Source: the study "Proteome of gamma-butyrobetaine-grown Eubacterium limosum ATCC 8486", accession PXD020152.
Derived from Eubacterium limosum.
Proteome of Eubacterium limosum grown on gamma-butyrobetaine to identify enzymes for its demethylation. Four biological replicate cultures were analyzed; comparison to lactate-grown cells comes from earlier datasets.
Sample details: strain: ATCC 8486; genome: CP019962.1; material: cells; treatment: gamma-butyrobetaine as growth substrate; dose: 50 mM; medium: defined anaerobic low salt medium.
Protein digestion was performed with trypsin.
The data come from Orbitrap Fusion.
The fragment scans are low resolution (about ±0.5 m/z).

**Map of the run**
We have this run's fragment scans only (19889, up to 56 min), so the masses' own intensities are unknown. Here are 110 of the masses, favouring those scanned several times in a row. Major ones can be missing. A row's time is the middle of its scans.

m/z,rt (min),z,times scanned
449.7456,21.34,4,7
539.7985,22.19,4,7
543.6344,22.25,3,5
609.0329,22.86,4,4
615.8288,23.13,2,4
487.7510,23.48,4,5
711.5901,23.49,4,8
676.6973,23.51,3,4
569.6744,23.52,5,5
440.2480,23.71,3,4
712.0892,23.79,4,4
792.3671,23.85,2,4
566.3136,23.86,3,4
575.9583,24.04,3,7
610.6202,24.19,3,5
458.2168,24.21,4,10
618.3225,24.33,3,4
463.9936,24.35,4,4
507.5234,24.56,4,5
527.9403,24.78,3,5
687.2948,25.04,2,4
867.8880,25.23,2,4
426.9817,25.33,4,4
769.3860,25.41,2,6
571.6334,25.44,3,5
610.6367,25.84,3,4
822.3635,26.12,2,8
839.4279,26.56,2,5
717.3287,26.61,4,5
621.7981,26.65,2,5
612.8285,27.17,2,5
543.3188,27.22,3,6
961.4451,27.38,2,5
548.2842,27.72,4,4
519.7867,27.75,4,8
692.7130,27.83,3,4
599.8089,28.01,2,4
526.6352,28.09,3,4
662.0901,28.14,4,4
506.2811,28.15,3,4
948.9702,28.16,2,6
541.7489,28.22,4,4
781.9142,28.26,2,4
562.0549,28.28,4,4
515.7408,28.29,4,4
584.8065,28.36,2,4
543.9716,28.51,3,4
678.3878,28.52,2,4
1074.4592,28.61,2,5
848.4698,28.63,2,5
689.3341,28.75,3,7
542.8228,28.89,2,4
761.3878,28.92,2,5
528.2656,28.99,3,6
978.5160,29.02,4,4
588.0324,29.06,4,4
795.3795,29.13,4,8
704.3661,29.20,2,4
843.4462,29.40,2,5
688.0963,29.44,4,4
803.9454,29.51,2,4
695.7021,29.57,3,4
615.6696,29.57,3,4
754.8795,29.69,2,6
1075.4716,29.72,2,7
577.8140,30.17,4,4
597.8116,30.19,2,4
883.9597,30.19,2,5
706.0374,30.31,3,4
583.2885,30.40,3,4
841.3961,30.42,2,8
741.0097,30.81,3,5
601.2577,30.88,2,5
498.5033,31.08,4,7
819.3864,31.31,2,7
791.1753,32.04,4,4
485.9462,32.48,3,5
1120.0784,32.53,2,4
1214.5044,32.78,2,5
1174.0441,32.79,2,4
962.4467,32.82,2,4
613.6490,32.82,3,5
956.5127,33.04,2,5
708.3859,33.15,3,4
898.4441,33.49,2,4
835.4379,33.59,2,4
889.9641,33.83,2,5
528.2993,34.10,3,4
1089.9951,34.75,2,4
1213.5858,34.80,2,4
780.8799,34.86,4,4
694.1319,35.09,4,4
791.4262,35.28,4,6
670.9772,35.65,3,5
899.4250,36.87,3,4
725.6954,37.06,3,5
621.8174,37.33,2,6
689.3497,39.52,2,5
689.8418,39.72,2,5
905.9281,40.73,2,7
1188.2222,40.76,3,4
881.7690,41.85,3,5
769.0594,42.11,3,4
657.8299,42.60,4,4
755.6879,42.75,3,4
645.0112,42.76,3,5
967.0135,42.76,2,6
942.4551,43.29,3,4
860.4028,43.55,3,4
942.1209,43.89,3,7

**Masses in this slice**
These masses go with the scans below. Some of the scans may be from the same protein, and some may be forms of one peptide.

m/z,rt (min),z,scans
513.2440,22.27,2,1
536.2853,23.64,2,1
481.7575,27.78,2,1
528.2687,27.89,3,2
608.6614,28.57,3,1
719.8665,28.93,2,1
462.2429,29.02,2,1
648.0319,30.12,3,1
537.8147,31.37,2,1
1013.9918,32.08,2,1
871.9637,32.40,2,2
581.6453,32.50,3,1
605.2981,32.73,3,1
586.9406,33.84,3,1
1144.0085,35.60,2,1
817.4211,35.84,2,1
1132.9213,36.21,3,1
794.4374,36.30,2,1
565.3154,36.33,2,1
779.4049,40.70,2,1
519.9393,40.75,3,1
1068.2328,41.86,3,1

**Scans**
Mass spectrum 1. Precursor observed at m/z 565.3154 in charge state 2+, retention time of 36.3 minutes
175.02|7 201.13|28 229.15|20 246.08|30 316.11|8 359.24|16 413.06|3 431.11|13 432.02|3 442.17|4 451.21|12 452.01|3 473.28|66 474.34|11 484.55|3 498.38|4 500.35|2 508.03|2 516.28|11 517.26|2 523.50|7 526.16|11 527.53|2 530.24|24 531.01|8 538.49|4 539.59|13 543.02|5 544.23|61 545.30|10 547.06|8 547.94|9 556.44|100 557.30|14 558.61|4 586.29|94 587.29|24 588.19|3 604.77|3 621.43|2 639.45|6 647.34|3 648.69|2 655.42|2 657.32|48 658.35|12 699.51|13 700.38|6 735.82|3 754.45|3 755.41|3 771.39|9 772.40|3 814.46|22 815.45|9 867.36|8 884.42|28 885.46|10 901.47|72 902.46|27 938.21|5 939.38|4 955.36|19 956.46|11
Assignments: y1 at 175.02; a2 at 201.13; b2 at 229.15; y2 at 246.08; b3 at 316.11; y3 at 359.24; b4-H2O at 413.06; b4 at 431.11; b4 iso1 at 432.02; y8²⁺ at 451.21; y4 at 473.28; y4 iso1 at 474.34; a5 at 516.28; b5-H2O at 526.16; b5 at 544.23; b5 iso1 at 545.30; parent-H2O²⁺ at 556.44; y5 at 586.29; y5 iso1 at 587.29; b6-H2O at 639.45; b6 at 657.32; b6 iso1 at 658.35; y6 at 699.51; y6 iso1 at 700.38; b7-NH3 at 754.45; b7 at 771.39; b7 iso1 at 772.40; y7 at 814.46; y7 iso1 at 815.45; b8-NH3 at 867.36; b8 at 884.42; b8 iso1 at 885.46; y8 at 901.47; y8 iso1 at 902.46; b9 at 955.36; b9 iso1 at 956.46
Best hit: DLSDILNIAR (99%)
Protein: Uncharacterized protein (B2M23_01415, A0AAC9W1R6)

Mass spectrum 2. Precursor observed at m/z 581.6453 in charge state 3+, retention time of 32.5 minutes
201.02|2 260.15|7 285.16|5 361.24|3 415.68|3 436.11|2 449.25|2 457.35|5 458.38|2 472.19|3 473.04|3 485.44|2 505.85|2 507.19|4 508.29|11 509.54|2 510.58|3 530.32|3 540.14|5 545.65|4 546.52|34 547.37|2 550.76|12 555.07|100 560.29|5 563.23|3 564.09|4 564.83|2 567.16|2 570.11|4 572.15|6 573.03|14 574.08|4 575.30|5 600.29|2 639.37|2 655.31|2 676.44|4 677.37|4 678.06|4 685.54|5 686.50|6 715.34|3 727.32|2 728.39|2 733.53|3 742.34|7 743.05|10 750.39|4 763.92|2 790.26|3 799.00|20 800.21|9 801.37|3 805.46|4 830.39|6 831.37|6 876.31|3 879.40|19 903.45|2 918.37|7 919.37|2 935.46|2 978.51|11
Assignments: y2 at 260.15; y5 at 600.29; y6 at 715.34; b14²⁺ at 799.00; y7 at 830.39
Best hit: IEINTNDLDDQVLIK (90%)
Protein: Glutamate--tRNA ligase (gltX, A0AAC9QU11)

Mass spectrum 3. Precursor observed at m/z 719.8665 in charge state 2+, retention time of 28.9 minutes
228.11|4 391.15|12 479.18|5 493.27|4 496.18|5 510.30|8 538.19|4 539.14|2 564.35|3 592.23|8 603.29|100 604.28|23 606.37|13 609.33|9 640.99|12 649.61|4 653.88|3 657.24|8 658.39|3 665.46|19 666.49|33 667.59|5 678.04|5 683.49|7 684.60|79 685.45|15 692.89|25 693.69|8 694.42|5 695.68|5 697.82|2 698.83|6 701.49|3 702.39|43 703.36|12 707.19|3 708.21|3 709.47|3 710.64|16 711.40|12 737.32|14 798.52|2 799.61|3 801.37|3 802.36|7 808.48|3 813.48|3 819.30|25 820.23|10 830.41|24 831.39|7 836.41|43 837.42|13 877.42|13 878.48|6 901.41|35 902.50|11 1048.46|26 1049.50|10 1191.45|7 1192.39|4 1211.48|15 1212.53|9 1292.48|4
Assignments: b2 at 228.11; b3 at 391.15; a4 at 510.30; b4 at 538.19; b5-NH3 at 592.23; y5 at 603.29; y5 iso1 at 604.28; y10²⁺ at 606.37; b5 at 609.33; y6 at 702.39; y6 iso1 at 703.36; parent-H2O²⁺ at 710.64; b6 at 737.32; a7 at 808.48; b7-NH3 at 819.30; b7-NH3 iso1 at 820.23; y7 at 830.41; y7 iso1 at 831.39; b7 at 836.41; b7 iso1 at 837.42; y8 at 901.41; y8 iso1 at 902.50; y9 at 1048.46; y9 iso1 at 1049.50; b10 at 1191.45; b10 iso1 at 1192.39; y10 at 1211.48; y10 iso1 at 1212.53; b11 at 1292.48
Best hit: LNYFAQVPEETK (99%)
Protein: Glutamate--tRNA ligase (gltX, A0AAC9QU11)

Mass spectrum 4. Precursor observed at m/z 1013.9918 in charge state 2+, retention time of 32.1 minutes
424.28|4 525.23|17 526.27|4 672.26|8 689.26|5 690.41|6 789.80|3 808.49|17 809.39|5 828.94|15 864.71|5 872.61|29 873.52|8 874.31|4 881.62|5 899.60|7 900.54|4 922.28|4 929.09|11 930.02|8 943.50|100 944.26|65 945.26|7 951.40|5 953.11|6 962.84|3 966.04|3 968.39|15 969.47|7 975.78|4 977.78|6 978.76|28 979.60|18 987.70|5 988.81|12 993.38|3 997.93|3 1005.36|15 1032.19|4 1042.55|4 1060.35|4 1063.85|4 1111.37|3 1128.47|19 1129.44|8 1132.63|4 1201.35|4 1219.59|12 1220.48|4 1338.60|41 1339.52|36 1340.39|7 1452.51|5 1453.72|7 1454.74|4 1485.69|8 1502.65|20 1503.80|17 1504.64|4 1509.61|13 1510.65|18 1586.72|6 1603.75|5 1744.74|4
Assignments: y3 at 424.28; y4 at 525.23; y4 iso1 at 526.27; b7-NH3 at 672.26; b7 at 689.26; y7 at 808.49; y7 iso1 at 809.39; y14²⁺ at 828.94; y15²⁺ at 872.61; b9 at 899.60; b9 iso1 at 900.54; y16²⁺ at 929.09; y8-NH3 at 951.40; y8 at 968.39; y8 iso1 at 969.47; y17²⁺ at 978.76; b10-NH3 at 1042.55; y9-NH3 at 1111.37; y9 at 1128.47; y9 iso1 at 1129.44; b11 at 1219.59; b11 iso1 at 1220.48; y11 at 1338.60; y11 iso1 at 1339.52; y12 at 1452.51; b14-NH3 at 1485.69; b14 at 1502.65; b14 iso1 at 1503.80; y13 at 1509.61; b15-NH3 at 1586.72; b15 at 1603.75
Best hit: AVLSFGNPIC(cam)C(cam)PSVTYNK (99%)
Protein: Glycosyltransferase 2-like domain-containing protein (B2M23_07305, A0AAC9QTD2)

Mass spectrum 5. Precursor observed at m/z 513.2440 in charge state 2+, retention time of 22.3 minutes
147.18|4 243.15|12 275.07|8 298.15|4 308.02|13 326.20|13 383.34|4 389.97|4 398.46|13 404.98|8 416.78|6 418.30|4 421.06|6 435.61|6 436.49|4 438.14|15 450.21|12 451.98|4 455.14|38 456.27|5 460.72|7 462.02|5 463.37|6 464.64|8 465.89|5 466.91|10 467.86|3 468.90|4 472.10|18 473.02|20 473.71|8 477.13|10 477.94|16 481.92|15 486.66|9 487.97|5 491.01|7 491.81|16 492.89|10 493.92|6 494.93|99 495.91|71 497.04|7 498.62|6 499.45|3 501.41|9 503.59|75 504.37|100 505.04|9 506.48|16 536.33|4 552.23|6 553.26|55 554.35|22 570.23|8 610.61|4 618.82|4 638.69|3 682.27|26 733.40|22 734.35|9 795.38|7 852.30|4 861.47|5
Assignments: y1 at 147.18; y2 at 275.07; b3-H2O at 326.20; y6²⁺ at 398.46; y3-NH3 at 421.06; y3 at 438.14; b4-H2O at 455.14; b4-H2O iso1 at 456.27; b4 at 473.02; parent-H2O²⁺ at 504.37; y4 at 553.26; y4 iso1 at 554.35; b5-H2O at 570.23; y5 at 682.27; b6-H2O at 733.40; b6-H2O iso1 at 734.35; y6 at 795.38
Best hit: ETLEDYQK (99%)
Protein: Transcriptional regulator (B2M23_04830, A0AAC9QSI1)

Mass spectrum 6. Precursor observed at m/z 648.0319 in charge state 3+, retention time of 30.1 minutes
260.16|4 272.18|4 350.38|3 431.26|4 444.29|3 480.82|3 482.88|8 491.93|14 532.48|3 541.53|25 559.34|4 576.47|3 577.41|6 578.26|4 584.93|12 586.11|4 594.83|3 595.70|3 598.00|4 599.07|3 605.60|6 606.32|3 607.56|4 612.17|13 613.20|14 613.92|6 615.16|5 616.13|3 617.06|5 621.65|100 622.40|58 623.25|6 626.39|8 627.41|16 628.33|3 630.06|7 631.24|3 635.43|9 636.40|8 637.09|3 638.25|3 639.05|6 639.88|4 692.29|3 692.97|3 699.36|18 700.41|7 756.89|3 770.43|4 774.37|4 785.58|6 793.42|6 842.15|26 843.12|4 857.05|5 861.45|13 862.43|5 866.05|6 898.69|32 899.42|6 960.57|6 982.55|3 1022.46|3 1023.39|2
Assignments: y2 at 260.16; y4 at 444.29; y9²⁺ at 480.82; b9²⁺ at 491.93; b10²⁺ at 541.53; y5 at 559.34; b11²⁺ at 584.93; y12²⁺ at 622.40; b6 at 699.36; b6 iso1 at 700.41; y7 at 774.37; b15²⁺ at 785.58; b16²⁺ at 842.15; y8 at 861.45; y8 iso1 at 862.43; b17²⁺ at 898.69; y9 at 960.57; b9 at 982.55
Best hit: FRNPAIPSVVSQSDAIIK (99%)
Protein: Phage portal protein (B2M23_00030, A0AAC9QQW0)

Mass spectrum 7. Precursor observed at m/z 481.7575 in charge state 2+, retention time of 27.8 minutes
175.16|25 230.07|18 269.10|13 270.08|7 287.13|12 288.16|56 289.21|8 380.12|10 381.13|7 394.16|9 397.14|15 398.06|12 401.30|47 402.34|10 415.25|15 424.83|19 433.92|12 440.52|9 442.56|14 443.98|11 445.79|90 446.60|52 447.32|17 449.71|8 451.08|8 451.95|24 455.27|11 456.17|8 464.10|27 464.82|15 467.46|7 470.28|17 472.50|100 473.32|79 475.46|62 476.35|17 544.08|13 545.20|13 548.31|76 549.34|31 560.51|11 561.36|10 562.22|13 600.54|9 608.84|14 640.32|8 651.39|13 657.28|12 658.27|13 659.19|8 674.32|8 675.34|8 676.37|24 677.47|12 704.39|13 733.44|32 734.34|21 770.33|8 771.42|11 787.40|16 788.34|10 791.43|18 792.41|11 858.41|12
Assignments: y1 at 175.16; b2 at 230.07; b3-H2O at 269.10; b3 at 287.13; y2 at 288.16; b4-H2O at 397.14; y3 at 401.30; y3 iso1 at 402.34; b4 at 415.25; y7²⁺ at 424.83; parent-H2O²⁺ at 472.50; b5-NH3 at 545.20; y4 at 548.31; y4 iso1 at 549.34; b5 at 562.22; b6-H2O at 657.28; b6-NH3 at 658.27; b6 at 675.34; y5 at 676.37; y5 iso1 at 677.47; y6 at 733.44; b7-H2O at 770.33
Best hit: NN(deam)GQFLLR (95%) or N(deam)NGQFLLR (5%)
Localization is not certain.
Protein: Glutamate--tRNA ligase (gltX, A0AAC9QU11)

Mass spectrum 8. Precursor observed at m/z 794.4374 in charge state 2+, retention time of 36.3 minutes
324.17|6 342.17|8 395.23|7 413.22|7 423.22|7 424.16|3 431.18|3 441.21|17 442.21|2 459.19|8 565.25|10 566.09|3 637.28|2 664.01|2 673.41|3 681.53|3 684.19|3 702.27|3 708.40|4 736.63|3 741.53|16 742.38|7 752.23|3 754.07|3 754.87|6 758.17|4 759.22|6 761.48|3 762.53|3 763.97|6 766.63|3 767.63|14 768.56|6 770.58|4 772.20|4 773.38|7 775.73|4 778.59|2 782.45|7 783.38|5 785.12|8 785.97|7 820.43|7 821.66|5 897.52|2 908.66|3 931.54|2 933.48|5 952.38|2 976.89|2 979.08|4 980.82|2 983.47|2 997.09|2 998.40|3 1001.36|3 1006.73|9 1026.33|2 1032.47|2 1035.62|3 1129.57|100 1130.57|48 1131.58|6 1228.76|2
Assignments: b3-H2O at 342.17; a4 at 431.18; b4-H2O at 441.21; b4-H2O iso1 at 442.21; b4 at 459.19; y10²⁺ at 565.25; b6-H2O at 637.28; y6 at 673.41; parent-H2O²⁺ at 785.12; y7 at 820.43; b8-H2O at 897.52; y8 at 933.48; y10 at 1129.57; y10 iso1 at 1130.57; y11 at 1228.76
Best hit: EETVPVLFNALVEK (90%)
Protein: Glutamate--tRNA ligase (gltX, A0AAC9QU11)

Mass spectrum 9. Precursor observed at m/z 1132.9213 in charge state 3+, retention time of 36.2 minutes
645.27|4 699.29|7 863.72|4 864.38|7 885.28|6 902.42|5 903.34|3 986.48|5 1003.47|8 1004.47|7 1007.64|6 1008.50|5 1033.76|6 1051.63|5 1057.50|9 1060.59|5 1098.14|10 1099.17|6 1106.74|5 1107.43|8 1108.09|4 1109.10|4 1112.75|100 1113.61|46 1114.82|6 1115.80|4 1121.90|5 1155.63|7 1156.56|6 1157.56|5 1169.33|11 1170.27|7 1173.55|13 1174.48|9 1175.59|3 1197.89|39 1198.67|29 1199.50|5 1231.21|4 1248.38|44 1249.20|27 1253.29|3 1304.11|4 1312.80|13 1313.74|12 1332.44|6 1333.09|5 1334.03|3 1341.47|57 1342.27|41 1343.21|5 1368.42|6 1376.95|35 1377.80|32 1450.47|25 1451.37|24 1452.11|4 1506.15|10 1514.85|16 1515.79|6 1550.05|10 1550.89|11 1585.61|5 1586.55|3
Assignments: b6 at 645.27; b9 at 902.42; b9 iso1 at 903.34; b10-NH3 at 986.48; b10 at 1003.47; y20²⁺ at 1007.64; y32³⁺ at 1057.50; b11 at 1060.59; y22²⁺ at 1112.75; b12-H2O at 1155.63; y23²⁺ at 1169.33; b12 at 1173.55; b12 iso1 at 1174.48; y24²⁺ at 1197.89; y25²⁺ at 1248.38; y26²⁺ at 1312.80; y27²⁺ at 1341.47; y28²⁺ at 1376.95; y29²⁺ at 1450.47; y31²⁺ at 1550.05; y32²⁺ at 1585.61
Best hit: NLAAQFAGETGIPISSLGVIHDNPASAEAIYAAK (90%)
Protein: Phage portal protein (B2M23_00030, A0AAC9QQW0)

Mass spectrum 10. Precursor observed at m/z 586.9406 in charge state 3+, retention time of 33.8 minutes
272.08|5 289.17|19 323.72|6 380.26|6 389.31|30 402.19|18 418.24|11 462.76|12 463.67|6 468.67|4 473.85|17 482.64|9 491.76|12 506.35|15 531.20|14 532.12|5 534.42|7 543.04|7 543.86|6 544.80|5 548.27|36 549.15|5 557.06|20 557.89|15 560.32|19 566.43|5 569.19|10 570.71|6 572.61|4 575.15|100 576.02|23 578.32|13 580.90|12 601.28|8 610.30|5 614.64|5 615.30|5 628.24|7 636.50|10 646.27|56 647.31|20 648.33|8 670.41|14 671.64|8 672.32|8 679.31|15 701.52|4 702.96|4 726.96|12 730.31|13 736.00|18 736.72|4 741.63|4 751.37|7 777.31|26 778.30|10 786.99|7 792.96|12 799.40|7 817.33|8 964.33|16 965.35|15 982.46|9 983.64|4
Assignments: y2-NH3 at 272.08; y2 at 289.17; y5²⁺ at 323.72; y6²⁺ at 389.31; y3 at 402.19; b7²⁺ at 418.24; y7²⁺ at 462.76; b8-H2O²⁺ at 482.64; b8²⁺ at 491.76; y8²⁺ at 506.35; y4 at 531.20; y4 iso1 at 532.12; b9-H2O²⁺ at 548.27; y9²⁺ at 570.71; parent-H2O³⁺ at 580.90; b5-H2O at 601.28; b10²⁺ at 614.64; y5-H2O at 628.24; y5 at 646.27; y5 iso1 at 647.31; b11-H2O²⁺ at 670.41; b11²⁺ at 679.31; b12-H2O²⁺ at 726.96; b6-H2O at 730.31; b12²⁺ at 736.00; y6 at 777.31; y6 iso1 at 778.30; b13²⁺ at 792.96; b7-H2O at 817.33; b8 at 982.46; b8 iso1 at 983.64
Best hit: EFKDVESFMDELNR (99%)
Protein: Transcriptional repressor NrdR (nrdR, A0A0U3FXB8)

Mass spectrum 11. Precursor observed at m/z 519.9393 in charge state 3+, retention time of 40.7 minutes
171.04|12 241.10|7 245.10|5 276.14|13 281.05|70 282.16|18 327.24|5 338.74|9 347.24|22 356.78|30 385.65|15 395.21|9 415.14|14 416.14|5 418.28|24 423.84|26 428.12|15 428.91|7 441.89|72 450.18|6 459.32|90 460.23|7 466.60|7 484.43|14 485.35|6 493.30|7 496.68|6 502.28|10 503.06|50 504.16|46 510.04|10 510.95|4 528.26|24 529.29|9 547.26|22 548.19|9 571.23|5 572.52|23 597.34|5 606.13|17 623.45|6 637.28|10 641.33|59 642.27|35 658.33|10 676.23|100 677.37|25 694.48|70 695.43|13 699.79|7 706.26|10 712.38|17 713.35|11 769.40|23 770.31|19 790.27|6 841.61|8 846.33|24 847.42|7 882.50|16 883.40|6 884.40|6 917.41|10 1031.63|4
Assignments: b2 at 171.04; y2 at 276.14; y6²⁺ at 338.74; y3 at 347.24; b7²⁺ at 356.78; y7²⁺ at 395.21; b4 at 415.14; b4 iso1 at 416.14; y4 at 418.28; y8²⁺ at 423.84; b9²⁺ at 441.89; y9-H2O²⁺ at 450.18; y9²⁺ at 459.32; b5 at 528.26; y5 at 547.26; y5 iso1 at 548.19; y11²⁺ at 572.52; b12-H2O²⁺ at 597.34; y12²⁺ at 637.28; b6 at 641.33; y6-H2O at 658.33; y6 at 676.23; y6 iso1 at 677.37; y13²⁺ at 694.48; b14²⁺ at 706.26; b7 at 712.38; b8 at 769.40; y8 at 846.33; y8 iso1 at 847.42; b9 at 882.50; b9 iso1 at 883.40; y9 at 917.41
Best hit: GIDEIIAGIEEAAEK (99%)
Protein: Transcriptional regulator (B2M23_04830, A0AAC9QSI1)

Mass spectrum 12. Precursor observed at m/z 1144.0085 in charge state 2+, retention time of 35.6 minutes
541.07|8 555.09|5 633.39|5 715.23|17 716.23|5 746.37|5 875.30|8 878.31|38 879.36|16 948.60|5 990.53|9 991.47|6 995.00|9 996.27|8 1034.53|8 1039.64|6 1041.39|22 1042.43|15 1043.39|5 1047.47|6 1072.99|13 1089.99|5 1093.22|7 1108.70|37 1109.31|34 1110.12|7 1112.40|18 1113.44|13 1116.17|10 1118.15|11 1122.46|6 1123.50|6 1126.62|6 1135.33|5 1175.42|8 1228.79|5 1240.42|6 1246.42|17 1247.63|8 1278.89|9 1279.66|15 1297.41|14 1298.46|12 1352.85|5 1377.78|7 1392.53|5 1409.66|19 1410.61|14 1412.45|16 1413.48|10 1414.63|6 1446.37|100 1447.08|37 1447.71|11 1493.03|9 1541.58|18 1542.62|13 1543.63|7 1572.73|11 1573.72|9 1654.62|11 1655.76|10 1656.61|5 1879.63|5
Assignments: y4 at 555.09; b5 at 633.39; y5 at 715.23; y5 iso1 at 716.23; b6 at 746.37; y6 at 878.31; y6 iso1 at 879.36; y15²⁺ at 948.60; b8 at 990.53; b8 iso1 at 991.47; y7 at 1041.39; y7 iso1 at 1042.43; b9 at 1047.47; y8 at 1112.40; y8 iso1 at 1113.44; b10 at 1175.42; y9 at 1240.42; b11 at 1246.42; y10 at 1297.41; y10 iso1 at 1298.46; b12-NH3 at 1392.53; b12 at 1409.66; b12 iso1 at 1410.61; y11 at 1412.45; y11 iso1 at 1413.48; y12 at 1541.58; y12 iso1 at 1542.62; b13 at 1572.73; b13 iso1 at 1573.72; y13 at 1654.62; y13 iso1 at 1655.76; b15 at 1879.63
Best hit: YIDQLLEDGQAYYC(cam)FC(cam)TK (99%)
Protein: Glutamate--tRNA ligase (gltX, A0AAC9QU11)

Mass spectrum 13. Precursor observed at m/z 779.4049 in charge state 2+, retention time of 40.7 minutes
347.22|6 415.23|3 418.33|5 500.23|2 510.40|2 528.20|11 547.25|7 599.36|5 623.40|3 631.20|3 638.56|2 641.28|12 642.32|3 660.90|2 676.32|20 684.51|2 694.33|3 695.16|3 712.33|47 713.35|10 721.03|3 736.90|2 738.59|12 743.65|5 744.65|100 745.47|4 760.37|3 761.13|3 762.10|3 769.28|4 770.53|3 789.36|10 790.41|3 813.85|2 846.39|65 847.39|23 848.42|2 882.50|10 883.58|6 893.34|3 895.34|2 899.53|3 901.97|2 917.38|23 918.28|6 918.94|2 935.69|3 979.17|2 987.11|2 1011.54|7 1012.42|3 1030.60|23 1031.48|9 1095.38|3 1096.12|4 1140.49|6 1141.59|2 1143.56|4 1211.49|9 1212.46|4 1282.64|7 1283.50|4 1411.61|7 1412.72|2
Same neutral mass as scan 11, in a different charge state and at about the same time. The peaks in common include that scan's b8, b9, y3, y4, y5, y6, y8 and y9.
Assignments: y3 at 347.22; b4 at 415.23; y4 at 418.33; a5 at 500.23; b5 at 528.20; y5 at 547.25; b6-H2O at 623.40; b6 at 641.28; b6 iso1 at 642.32; y6 at 676.32; b7 at 712.33; b7 iso1 at 713.35; b8 at 769.28; y7 at 789.36; y7 iso1 at 790.41; y8 at 846.39; y8 iso1 at 847.39; b9 at 882.50; b9 iso1 at 883.58; y9 at 917.38; y9 iso1 at 918.28; b10 at 1011.54; y10 at 1030.60; y10 iso1 at 1031.48; b11 at 1140.49; b11 iso1 at 1141.59; y11 at 1143.56; b12 at 1211.49; b12 iso1 at 1212.46; b13 at 1282.64; b13 iso1 at 1283.50; b14 at 1411.61; b14 iso1 at 1412.72
Best hit: GIDEIIAGIEEAAEK (99%)
Protein: Transcriptional regulator (B2M23_04830, A0AAC9QSI1)

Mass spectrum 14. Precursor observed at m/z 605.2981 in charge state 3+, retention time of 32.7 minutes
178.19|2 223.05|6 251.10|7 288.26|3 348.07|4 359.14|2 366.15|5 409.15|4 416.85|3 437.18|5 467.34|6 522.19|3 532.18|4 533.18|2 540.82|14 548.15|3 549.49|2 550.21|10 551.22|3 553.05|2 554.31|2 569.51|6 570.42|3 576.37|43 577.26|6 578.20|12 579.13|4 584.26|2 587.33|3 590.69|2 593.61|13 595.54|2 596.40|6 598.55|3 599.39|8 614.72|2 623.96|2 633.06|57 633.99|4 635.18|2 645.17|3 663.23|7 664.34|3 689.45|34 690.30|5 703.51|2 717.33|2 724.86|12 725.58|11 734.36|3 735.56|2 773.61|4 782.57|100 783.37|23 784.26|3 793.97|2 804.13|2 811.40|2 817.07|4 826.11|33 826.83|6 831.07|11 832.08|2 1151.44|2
Assignments: a2 at 223.05; b2 at 251.10; y2 at 288.26; b3-H2O at 348.07; b3 at 366.15; a4 at 409.15; b4 at 437.18; y7²⁺ at 467.34; y8²⁺ at 540.82; b5 at 550.21; b5 iso1 at 551.22; y4 at 554.31; y9²⁺ at 576.37; parent-H2O³⁺ at 599.39; y10²⁺ at 633.06; b6 at 663.23; b6 iso1 at 664.34; y11²⁺ at 689.45; y5 at 717.33; y12²⁺ at 724.86; b7 at 734.36; y13²⁺ at 782.57; y14²⁺ at 826.11
Best hit: YSDALIAFTDYHELR (99%)
Protein: Glycosyltransferase 2-like domain-containing protein (B2M23_07305, A0AAC9QTD2)

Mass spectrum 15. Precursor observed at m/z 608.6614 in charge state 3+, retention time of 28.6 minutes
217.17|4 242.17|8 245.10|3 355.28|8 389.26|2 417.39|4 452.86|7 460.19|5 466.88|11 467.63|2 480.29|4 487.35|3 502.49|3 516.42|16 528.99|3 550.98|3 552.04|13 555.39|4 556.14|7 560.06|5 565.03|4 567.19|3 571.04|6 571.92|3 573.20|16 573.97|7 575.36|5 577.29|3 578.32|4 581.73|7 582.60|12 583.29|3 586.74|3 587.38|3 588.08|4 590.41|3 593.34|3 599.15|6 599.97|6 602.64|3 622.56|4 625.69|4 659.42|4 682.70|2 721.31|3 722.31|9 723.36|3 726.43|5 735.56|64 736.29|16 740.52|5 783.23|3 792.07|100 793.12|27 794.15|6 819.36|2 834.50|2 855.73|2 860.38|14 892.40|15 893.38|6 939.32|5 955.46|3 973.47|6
Assignments: b2 at 242.17; b3 at 355.28; y4 at 460.19; b8²⁺ at 466.88; b9²⁺ at 516.42; b10²⁺ at 552.04; y6 at 722.31; y6 iso1 at 723.36; y13²⁺ at 735.56; y14²⁺ at 792.07; y8 at 892.40; y8 iso1 at 893.38
Best hit: LKLPEDHVVAFDDAVR (99%)
Protein: Glutamate--tRNA ligase (gltX, A0AAC9QU11)

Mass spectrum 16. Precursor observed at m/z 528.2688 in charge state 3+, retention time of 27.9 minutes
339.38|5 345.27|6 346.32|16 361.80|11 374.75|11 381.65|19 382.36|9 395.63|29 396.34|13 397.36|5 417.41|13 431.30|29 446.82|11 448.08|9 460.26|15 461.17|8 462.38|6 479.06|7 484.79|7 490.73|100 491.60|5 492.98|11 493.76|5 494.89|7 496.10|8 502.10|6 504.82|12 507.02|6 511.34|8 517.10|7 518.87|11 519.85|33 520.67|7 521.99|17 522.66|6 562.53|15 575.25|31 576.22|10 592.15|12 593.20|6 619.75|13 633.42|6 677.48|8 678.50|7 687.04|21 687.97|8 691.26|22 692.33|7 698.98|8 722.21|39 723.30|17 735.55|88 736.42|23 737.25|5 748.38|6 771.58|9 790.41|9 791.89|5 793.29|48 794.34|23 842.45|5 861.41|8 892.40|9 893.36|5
Relative to scan 15, this peptide measures about 241.18 Da lighter. The peaks in common include scan 15's y4, y6, y8 and y13²⁺. Moved by the same mass, divided by the ion's charge: scan 15's b8²⁺ to 346.32 (b6²⁺ here), b9²⁺ to 395.63 (b7²⁺ here), b10²⁺ to 431.30 (b8²⁺ here).
Assignments: y3 at 345.27; b6²⁺ at 346.32; y6²⁺ at 361.80; b7²⁺ at 395.63; b8²⁺ at 431.30; y8²⁺ at 446.82; y4 at 460.26; y13³⁺ at 490.73; b9²⁺ at 504.82; b10²⁺ at 562.53; y5 at 575.25; y5 iso1 at 576.22; b5 at 592.15; b5 iso1 at 593.20; b11²⁺ at 619.75; y12²⁺ at 687.04; b6 at 691.26; b6 iso1 at 692.33; y6 at 722.21; y6 iso1 at 723.30; y13²⁺ at 735.55; b7 at 790.41; y7 at 793.29; y7 iso1 at 794.34; b8 at 861.41; y8 at 892.40; y8 iso1 at 893.36
Best hit: LPEDHVVAFDDAVR (99%)
Protein: Glutamate--tRNA ligase (gltX, A0AAC9QU11)

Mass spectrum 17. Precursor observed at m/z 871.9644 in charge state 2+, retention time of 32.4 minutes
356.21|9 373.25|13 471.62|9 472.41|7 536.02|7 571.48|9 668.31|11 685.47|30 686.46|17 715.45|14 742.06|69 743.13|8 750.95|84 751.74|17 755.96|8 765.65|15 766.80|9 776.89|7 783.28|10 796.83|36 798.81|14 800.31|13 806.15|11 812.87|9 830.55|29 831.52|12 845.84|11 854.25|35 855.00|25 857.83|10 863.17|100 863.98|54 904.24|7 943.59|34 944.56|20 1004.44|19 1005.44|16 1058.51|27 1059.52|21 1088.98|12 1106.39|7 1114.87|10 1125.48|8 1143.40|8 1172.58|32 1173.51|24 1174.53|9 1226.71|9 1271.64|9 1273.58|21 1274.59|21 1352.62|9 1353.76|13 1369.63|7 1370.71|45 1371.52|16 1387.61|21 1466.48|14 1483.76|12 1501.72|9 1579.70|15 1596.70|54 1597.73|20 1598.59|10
Assignments: b3 at 356.21; y3 at 373.25; b5 at 571.48; b6-NH3 at 668.31; b6 at 685.47; b6 iso1 at 686.46; y6 at 715.45; y13-H2O²⁺ at 742.06; y13²⁺ at 750.95; b7-NH3 at 783.28; b7 at 800.31; y7 at 830.55; y7 iso1 at 831.52; parent-H2O²⁺ at 863.17; y8 at 943.59; y8 iso1 at 944.56; y9 at 1058.51; y9 iso1 at 1059.52; b10-H2O at 1125.48; b10 at 1143.40; y10 at 1172.58; y10 iso1 at 1173.51; b11 at 1271.64; y11 at 1273.58; y11 iso1 at 1274.59; b12-H2O at 1352.62; y12-H2O at 1369.63; b12 at 1370.71; b12 iso1 at 1371.52; y12 at 1387.61; b13 at 1483.76; b14-NH3 at 1579.70; b14 at 1596.70; b14 iso1 at 1597.73
Best hit: IEINTNDLDDQVLIK (99%)
Protein: Glutamate--tRNA ligase (gltX, A0AAC9QU11)

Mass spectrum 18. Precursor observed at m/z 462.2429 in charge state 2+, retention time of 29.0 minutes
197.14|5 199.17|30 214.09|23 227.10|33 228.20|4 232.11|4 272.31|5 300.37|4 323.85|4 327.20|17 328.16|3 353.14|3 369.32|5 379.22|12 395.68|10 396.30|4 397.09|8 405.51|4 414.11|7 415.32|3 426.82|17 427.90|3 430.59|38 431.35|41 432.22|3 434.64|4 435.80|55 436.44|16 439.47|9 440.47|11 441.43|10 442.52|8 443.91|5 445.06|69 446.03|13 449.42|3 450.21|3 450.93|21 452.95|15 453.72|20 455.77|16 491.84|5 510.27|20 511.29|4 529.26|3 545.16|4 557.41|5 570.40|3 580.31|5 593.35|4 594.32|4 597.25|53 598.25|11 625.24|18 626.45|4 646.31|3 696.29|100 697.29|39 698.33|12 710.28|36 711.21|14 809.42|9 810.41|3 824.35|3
Assignments: b2-NH3 at 197.14; b2 at 214.09; y2 at 232.11; b3 at 327.20; y3 at 379.22; b4-H2O at 396.30; y4 at 510.27; y4 iso1 at 511.29; b5 at 545.16; y5-NH3 at 580.31; y5 at 597.25; y5 iso1 at 598.25; y6 at 710.28; y6 iso1 at 711.21; y7 at 824.35
Best hit: VNISMFGR (99%)
Protein: Transcription termination/antitermination protein NusG (nusG, A0AAC9QTX5)

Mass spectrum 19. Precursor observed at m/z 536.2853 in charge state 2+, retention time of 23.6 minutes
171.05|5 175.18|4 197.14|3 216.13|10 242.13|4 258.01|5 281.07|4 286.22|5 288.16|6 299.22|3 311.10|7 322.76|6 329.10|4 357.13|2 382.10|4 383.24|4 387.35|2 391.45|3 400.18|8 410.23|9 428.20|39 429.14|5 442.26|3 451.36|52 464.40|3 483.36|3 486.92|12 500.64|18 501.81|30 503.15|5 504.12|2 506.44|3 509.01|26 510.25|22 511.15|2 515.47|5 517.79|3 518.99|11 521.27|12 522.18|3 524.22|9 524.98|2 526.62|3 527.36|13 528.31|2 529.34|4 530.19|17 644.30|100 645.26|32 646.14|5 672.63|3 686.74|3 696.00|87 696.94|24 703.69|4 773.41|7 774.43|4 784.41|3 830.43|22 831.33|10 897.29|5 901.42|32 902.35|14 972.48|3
Assignments: b2 at 171.05; y1 at 175.18; b3 at 242.13; b4-H2O at 281.07; y2 at 288.16; b4 at 299.22; y5²⁺ at 322.76; a5 at 400.18; b5-H2O at 410.23; b5 at 428.20; b5 iso1 at 429.14; y8²⁺ at 451.36; y9²⁺ at 486.92; parent-H2O²⁺ at 527.36; y4-H2O at 529.34; y4-NH3 at 530.19; y5 at 644.30; y5 iso1 at 645.26; y6 at 773.41; y6 iso1 at 774.43; b8 at 784.41; y7 at 830.43; y7 iso1 at 831.33; y8 at 901.42; y8 iso1 at 902.35; y9 at 972.48
Best hit: VAAGEPC(cam)VIR (99%)
Protein: Glutamate--tRNA ligase (gltX, A0AAC9QU11)

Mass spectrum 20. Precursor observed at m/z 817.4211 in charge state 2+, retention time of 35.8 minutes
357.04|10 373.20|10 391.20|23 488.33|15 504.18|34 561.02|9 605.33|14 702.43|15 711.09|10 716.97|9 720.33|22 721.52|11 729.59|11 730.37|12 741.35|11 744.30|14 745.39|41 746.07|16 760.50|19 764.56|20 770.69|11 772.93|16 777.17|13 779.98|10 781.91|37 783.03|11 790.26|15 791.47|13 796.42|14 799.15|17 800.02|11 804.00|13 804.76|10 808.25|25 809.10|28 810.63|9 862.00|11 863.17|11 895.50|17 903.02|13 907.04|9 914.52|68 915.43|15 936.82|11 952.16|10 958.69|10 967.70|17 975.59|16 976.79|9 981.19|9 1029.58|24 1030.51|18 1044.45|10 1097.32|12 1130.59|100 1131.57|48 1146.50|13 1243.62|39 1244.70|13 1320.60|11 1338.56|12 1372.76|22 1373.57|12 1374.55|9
Assignments: b3-H2O or y3 at 373.20; b3 at 391.20; y4 at 488.33; b4 at 504.18; b5 at 605.33; b6 at 720.33; b6 iso1 at 721.52; y13²⁺ at 760.50; y8 at 914.52; y8 iso1 at 915.43; y9 at 1029.58; y9 iso1 at 1030.51; y10 at 1130.59; y10 iso1 at 1131.57; b10 at 1146.50; y11 at 1243.62; y11 iso1 at 1244.70; y12 at 1372.76; y12 iso1 at 1373.57
Best hit: NFEITDPESLDILK (99%)
Protein: Glutamate--tRNA ligase (gltX, A0AAC9QU11)

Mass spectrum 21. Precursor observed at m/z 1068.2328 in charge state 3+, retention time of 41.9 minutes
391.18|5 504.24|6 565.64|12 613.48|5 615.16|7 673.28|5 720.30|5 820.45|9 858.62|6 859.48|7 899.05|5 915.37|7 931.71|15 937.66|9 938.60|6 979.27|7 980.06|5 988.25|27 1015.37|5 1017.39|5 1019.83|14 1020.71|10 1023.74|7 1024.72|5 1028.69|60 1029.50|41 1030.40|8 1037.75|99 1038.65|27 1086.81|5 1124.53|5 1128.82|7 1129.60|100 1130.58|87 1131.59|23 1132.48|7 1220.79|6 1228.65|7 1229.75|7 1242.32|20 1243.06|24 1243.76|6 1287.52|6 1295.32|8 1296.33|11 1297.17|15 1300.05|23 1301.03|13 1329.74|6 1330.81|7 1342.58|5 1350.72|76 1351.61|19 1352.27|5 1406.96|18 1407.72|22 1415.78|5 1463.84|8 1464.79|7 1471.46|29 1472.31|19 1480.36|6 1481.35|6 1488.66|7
Compared with scan 20, the neutral mass is about 1568.85 Da heavier. The peaks in common include that scan's b3, b4 and b6.
Assignments: b3 at 391.18; b4 at 504.24; y10²⁺ at 565.64; y6 at 673.28; b6 at 720.30; y7 at 820.45; y15²⁺ at 858.62; b16²⁺ at 937.66; b17²⁺ at 988.25; b18-H2O²⁺ or y18²⁺ at 1028.69; b18²⁺ at 1037.75; y10 at 1129.60; y10 iso1 at 1130.58; y11 at 1228.65; y22²⁺ at 1242.32; y23²⁺ at 1300.05; y12 at 1329.74; y24²⁺ at 1350.72; y25²⁺ at 1406.96; y26²⁺ at 1471.46
Best hit: NFEITDPESLDILKEETVPVLFNALVEK (99%)
Protein: Glutamate--tRNA ligase (gltX, A0AAC9QU11)

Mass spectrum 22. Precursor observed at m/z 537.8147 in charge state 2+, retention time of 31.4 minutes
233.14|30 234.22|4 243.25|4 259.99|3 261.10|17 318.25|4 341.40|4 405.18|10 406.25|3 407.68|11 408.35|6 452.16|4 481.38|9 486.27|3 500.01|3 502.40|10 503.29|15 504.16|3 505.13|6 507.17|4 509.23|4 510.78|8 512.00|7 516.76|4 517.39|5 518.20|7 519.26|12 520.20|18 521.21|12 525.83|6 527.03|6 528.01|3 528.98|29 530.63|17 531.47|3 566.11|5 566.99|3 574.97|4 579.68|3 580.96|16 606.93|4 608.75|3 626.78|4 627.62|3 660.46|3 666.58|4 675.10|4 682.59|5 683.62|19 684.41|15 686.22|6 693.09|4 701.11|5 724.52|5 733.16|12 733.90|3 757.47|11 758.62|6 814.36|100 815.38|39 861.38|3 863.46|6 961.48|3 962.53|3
Assignments: a2 at 233.14; b2 at 261.10; b3 at 318.25; y8²⁺ at 407.68; y9²⁺ at 481.38; parent-H2O²⁺ at 528.98; y6 at 660.46; y7 at 757.47; y7 iso1 at 758.62; y8 at 814.36; y9 at 961.48
Best hit: LFGPTELGLK (99%)
Protein: Uncharacterized protein (B2M23_08560, A0AAC9QTY7)

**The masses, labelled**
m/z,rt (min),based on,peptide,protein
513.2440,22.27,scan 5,ETLEDYQK,Transcriptional regulator (A0AAC9QSI1)
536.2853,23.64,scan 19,VAAGEPC(cam)VIR,gltX
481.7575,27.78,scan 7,NN(deam)GQFLLR (site uncertain),gltX
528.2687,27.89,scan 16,LPEDHVVAFDDAVR,gltX
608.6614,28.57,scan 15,LKLPEDHVVAFDDAVR,gltX
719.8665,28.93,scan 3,LNYFAQVPEETK,gltX
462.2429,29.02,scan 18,VNISMFGR,nusG
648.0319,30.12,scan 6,FRNPAIPSVVSQSDAIIK,Phage portal protein (A0AAC9QQW0)
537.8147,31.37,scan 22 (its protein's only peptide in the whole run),LFGPTELGLK,Uncharacterized protein (A0AAC9QTY7) (rests on one peptide)
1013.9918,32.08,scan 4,AVLSFGNPIC(cam)C(cam)PSVTYNK,Glycosyltransferase 2-like domain-containing protein (A0AAC9QTD2)
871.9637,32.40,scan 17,IEINTNDLDDQVLIK,gltX
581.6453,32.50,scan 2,IEINTNDLDDQVLIK,gltX
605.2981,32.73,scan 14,YSDALIAFTDYHELR,Glycosyltransferase 2-like domain-containing protein (A0AAC9QTD2)
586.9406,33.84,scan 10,EFKDVESFMDELNR,nrdR
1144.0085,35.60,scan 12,YIDQLLEDGQAYYC(cam)FC(cam)TK,gltX
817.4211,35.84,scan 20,NFEITDPESLDILK,gltX
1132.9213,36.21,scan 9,NLAAQFAGETGIPISSLGVIHDNPASAEAIYAAK,Phage portal protein (A0AAC9QQW0)
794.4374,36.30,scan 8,EETVPVLFNALVEK,gltX
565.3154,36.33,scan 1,DLSDILNIAR,Uncharacterized protein (A0AAC9W1R6)
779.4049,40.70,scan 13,GIDEIIAGIEEAAEK,Transcriptional regulator (A0AAC9QSI1)
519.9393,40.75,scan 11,GIDEIIAGIEEAAEK,Transcriptional regulator (A0AAC9QSI1)
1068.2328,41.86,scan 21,NFEITDPESLDILKEETVPVLFNALVEK,gltX

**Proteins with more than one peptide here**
- Scans 2, 3, 7, 8, 12, 15, 16, 17, 19, 20 and 21: 10 peptides of Glutamate--tRNA ligase (gltX, A0AAC9QU11). These scans cover residues 32-39, 99-116, 151-176, 179-193, 376-387 and 393-420 of its 494 residues.
- Scans 4 and 14: 2 peptides of Glycosyltransferase 2-like domain-containing protein (B2M23_07305, A0AAC9QTD2). These scans cover residues 103-117 and 150-167 of its 258 residues.
- Scans 5, 11 and 13: 2 peptides of Transcriptional regulator (B2M23_04830, A0AAC9QSI1). These scans cover residues 102-124 of its 128 residues.
- Scans 6 and 9: 2 peptides of Phage portal protein (B2M23_00030, A0AAC9QQW0). These scans cover residues 319-352 and 400-417 of its 475 residues.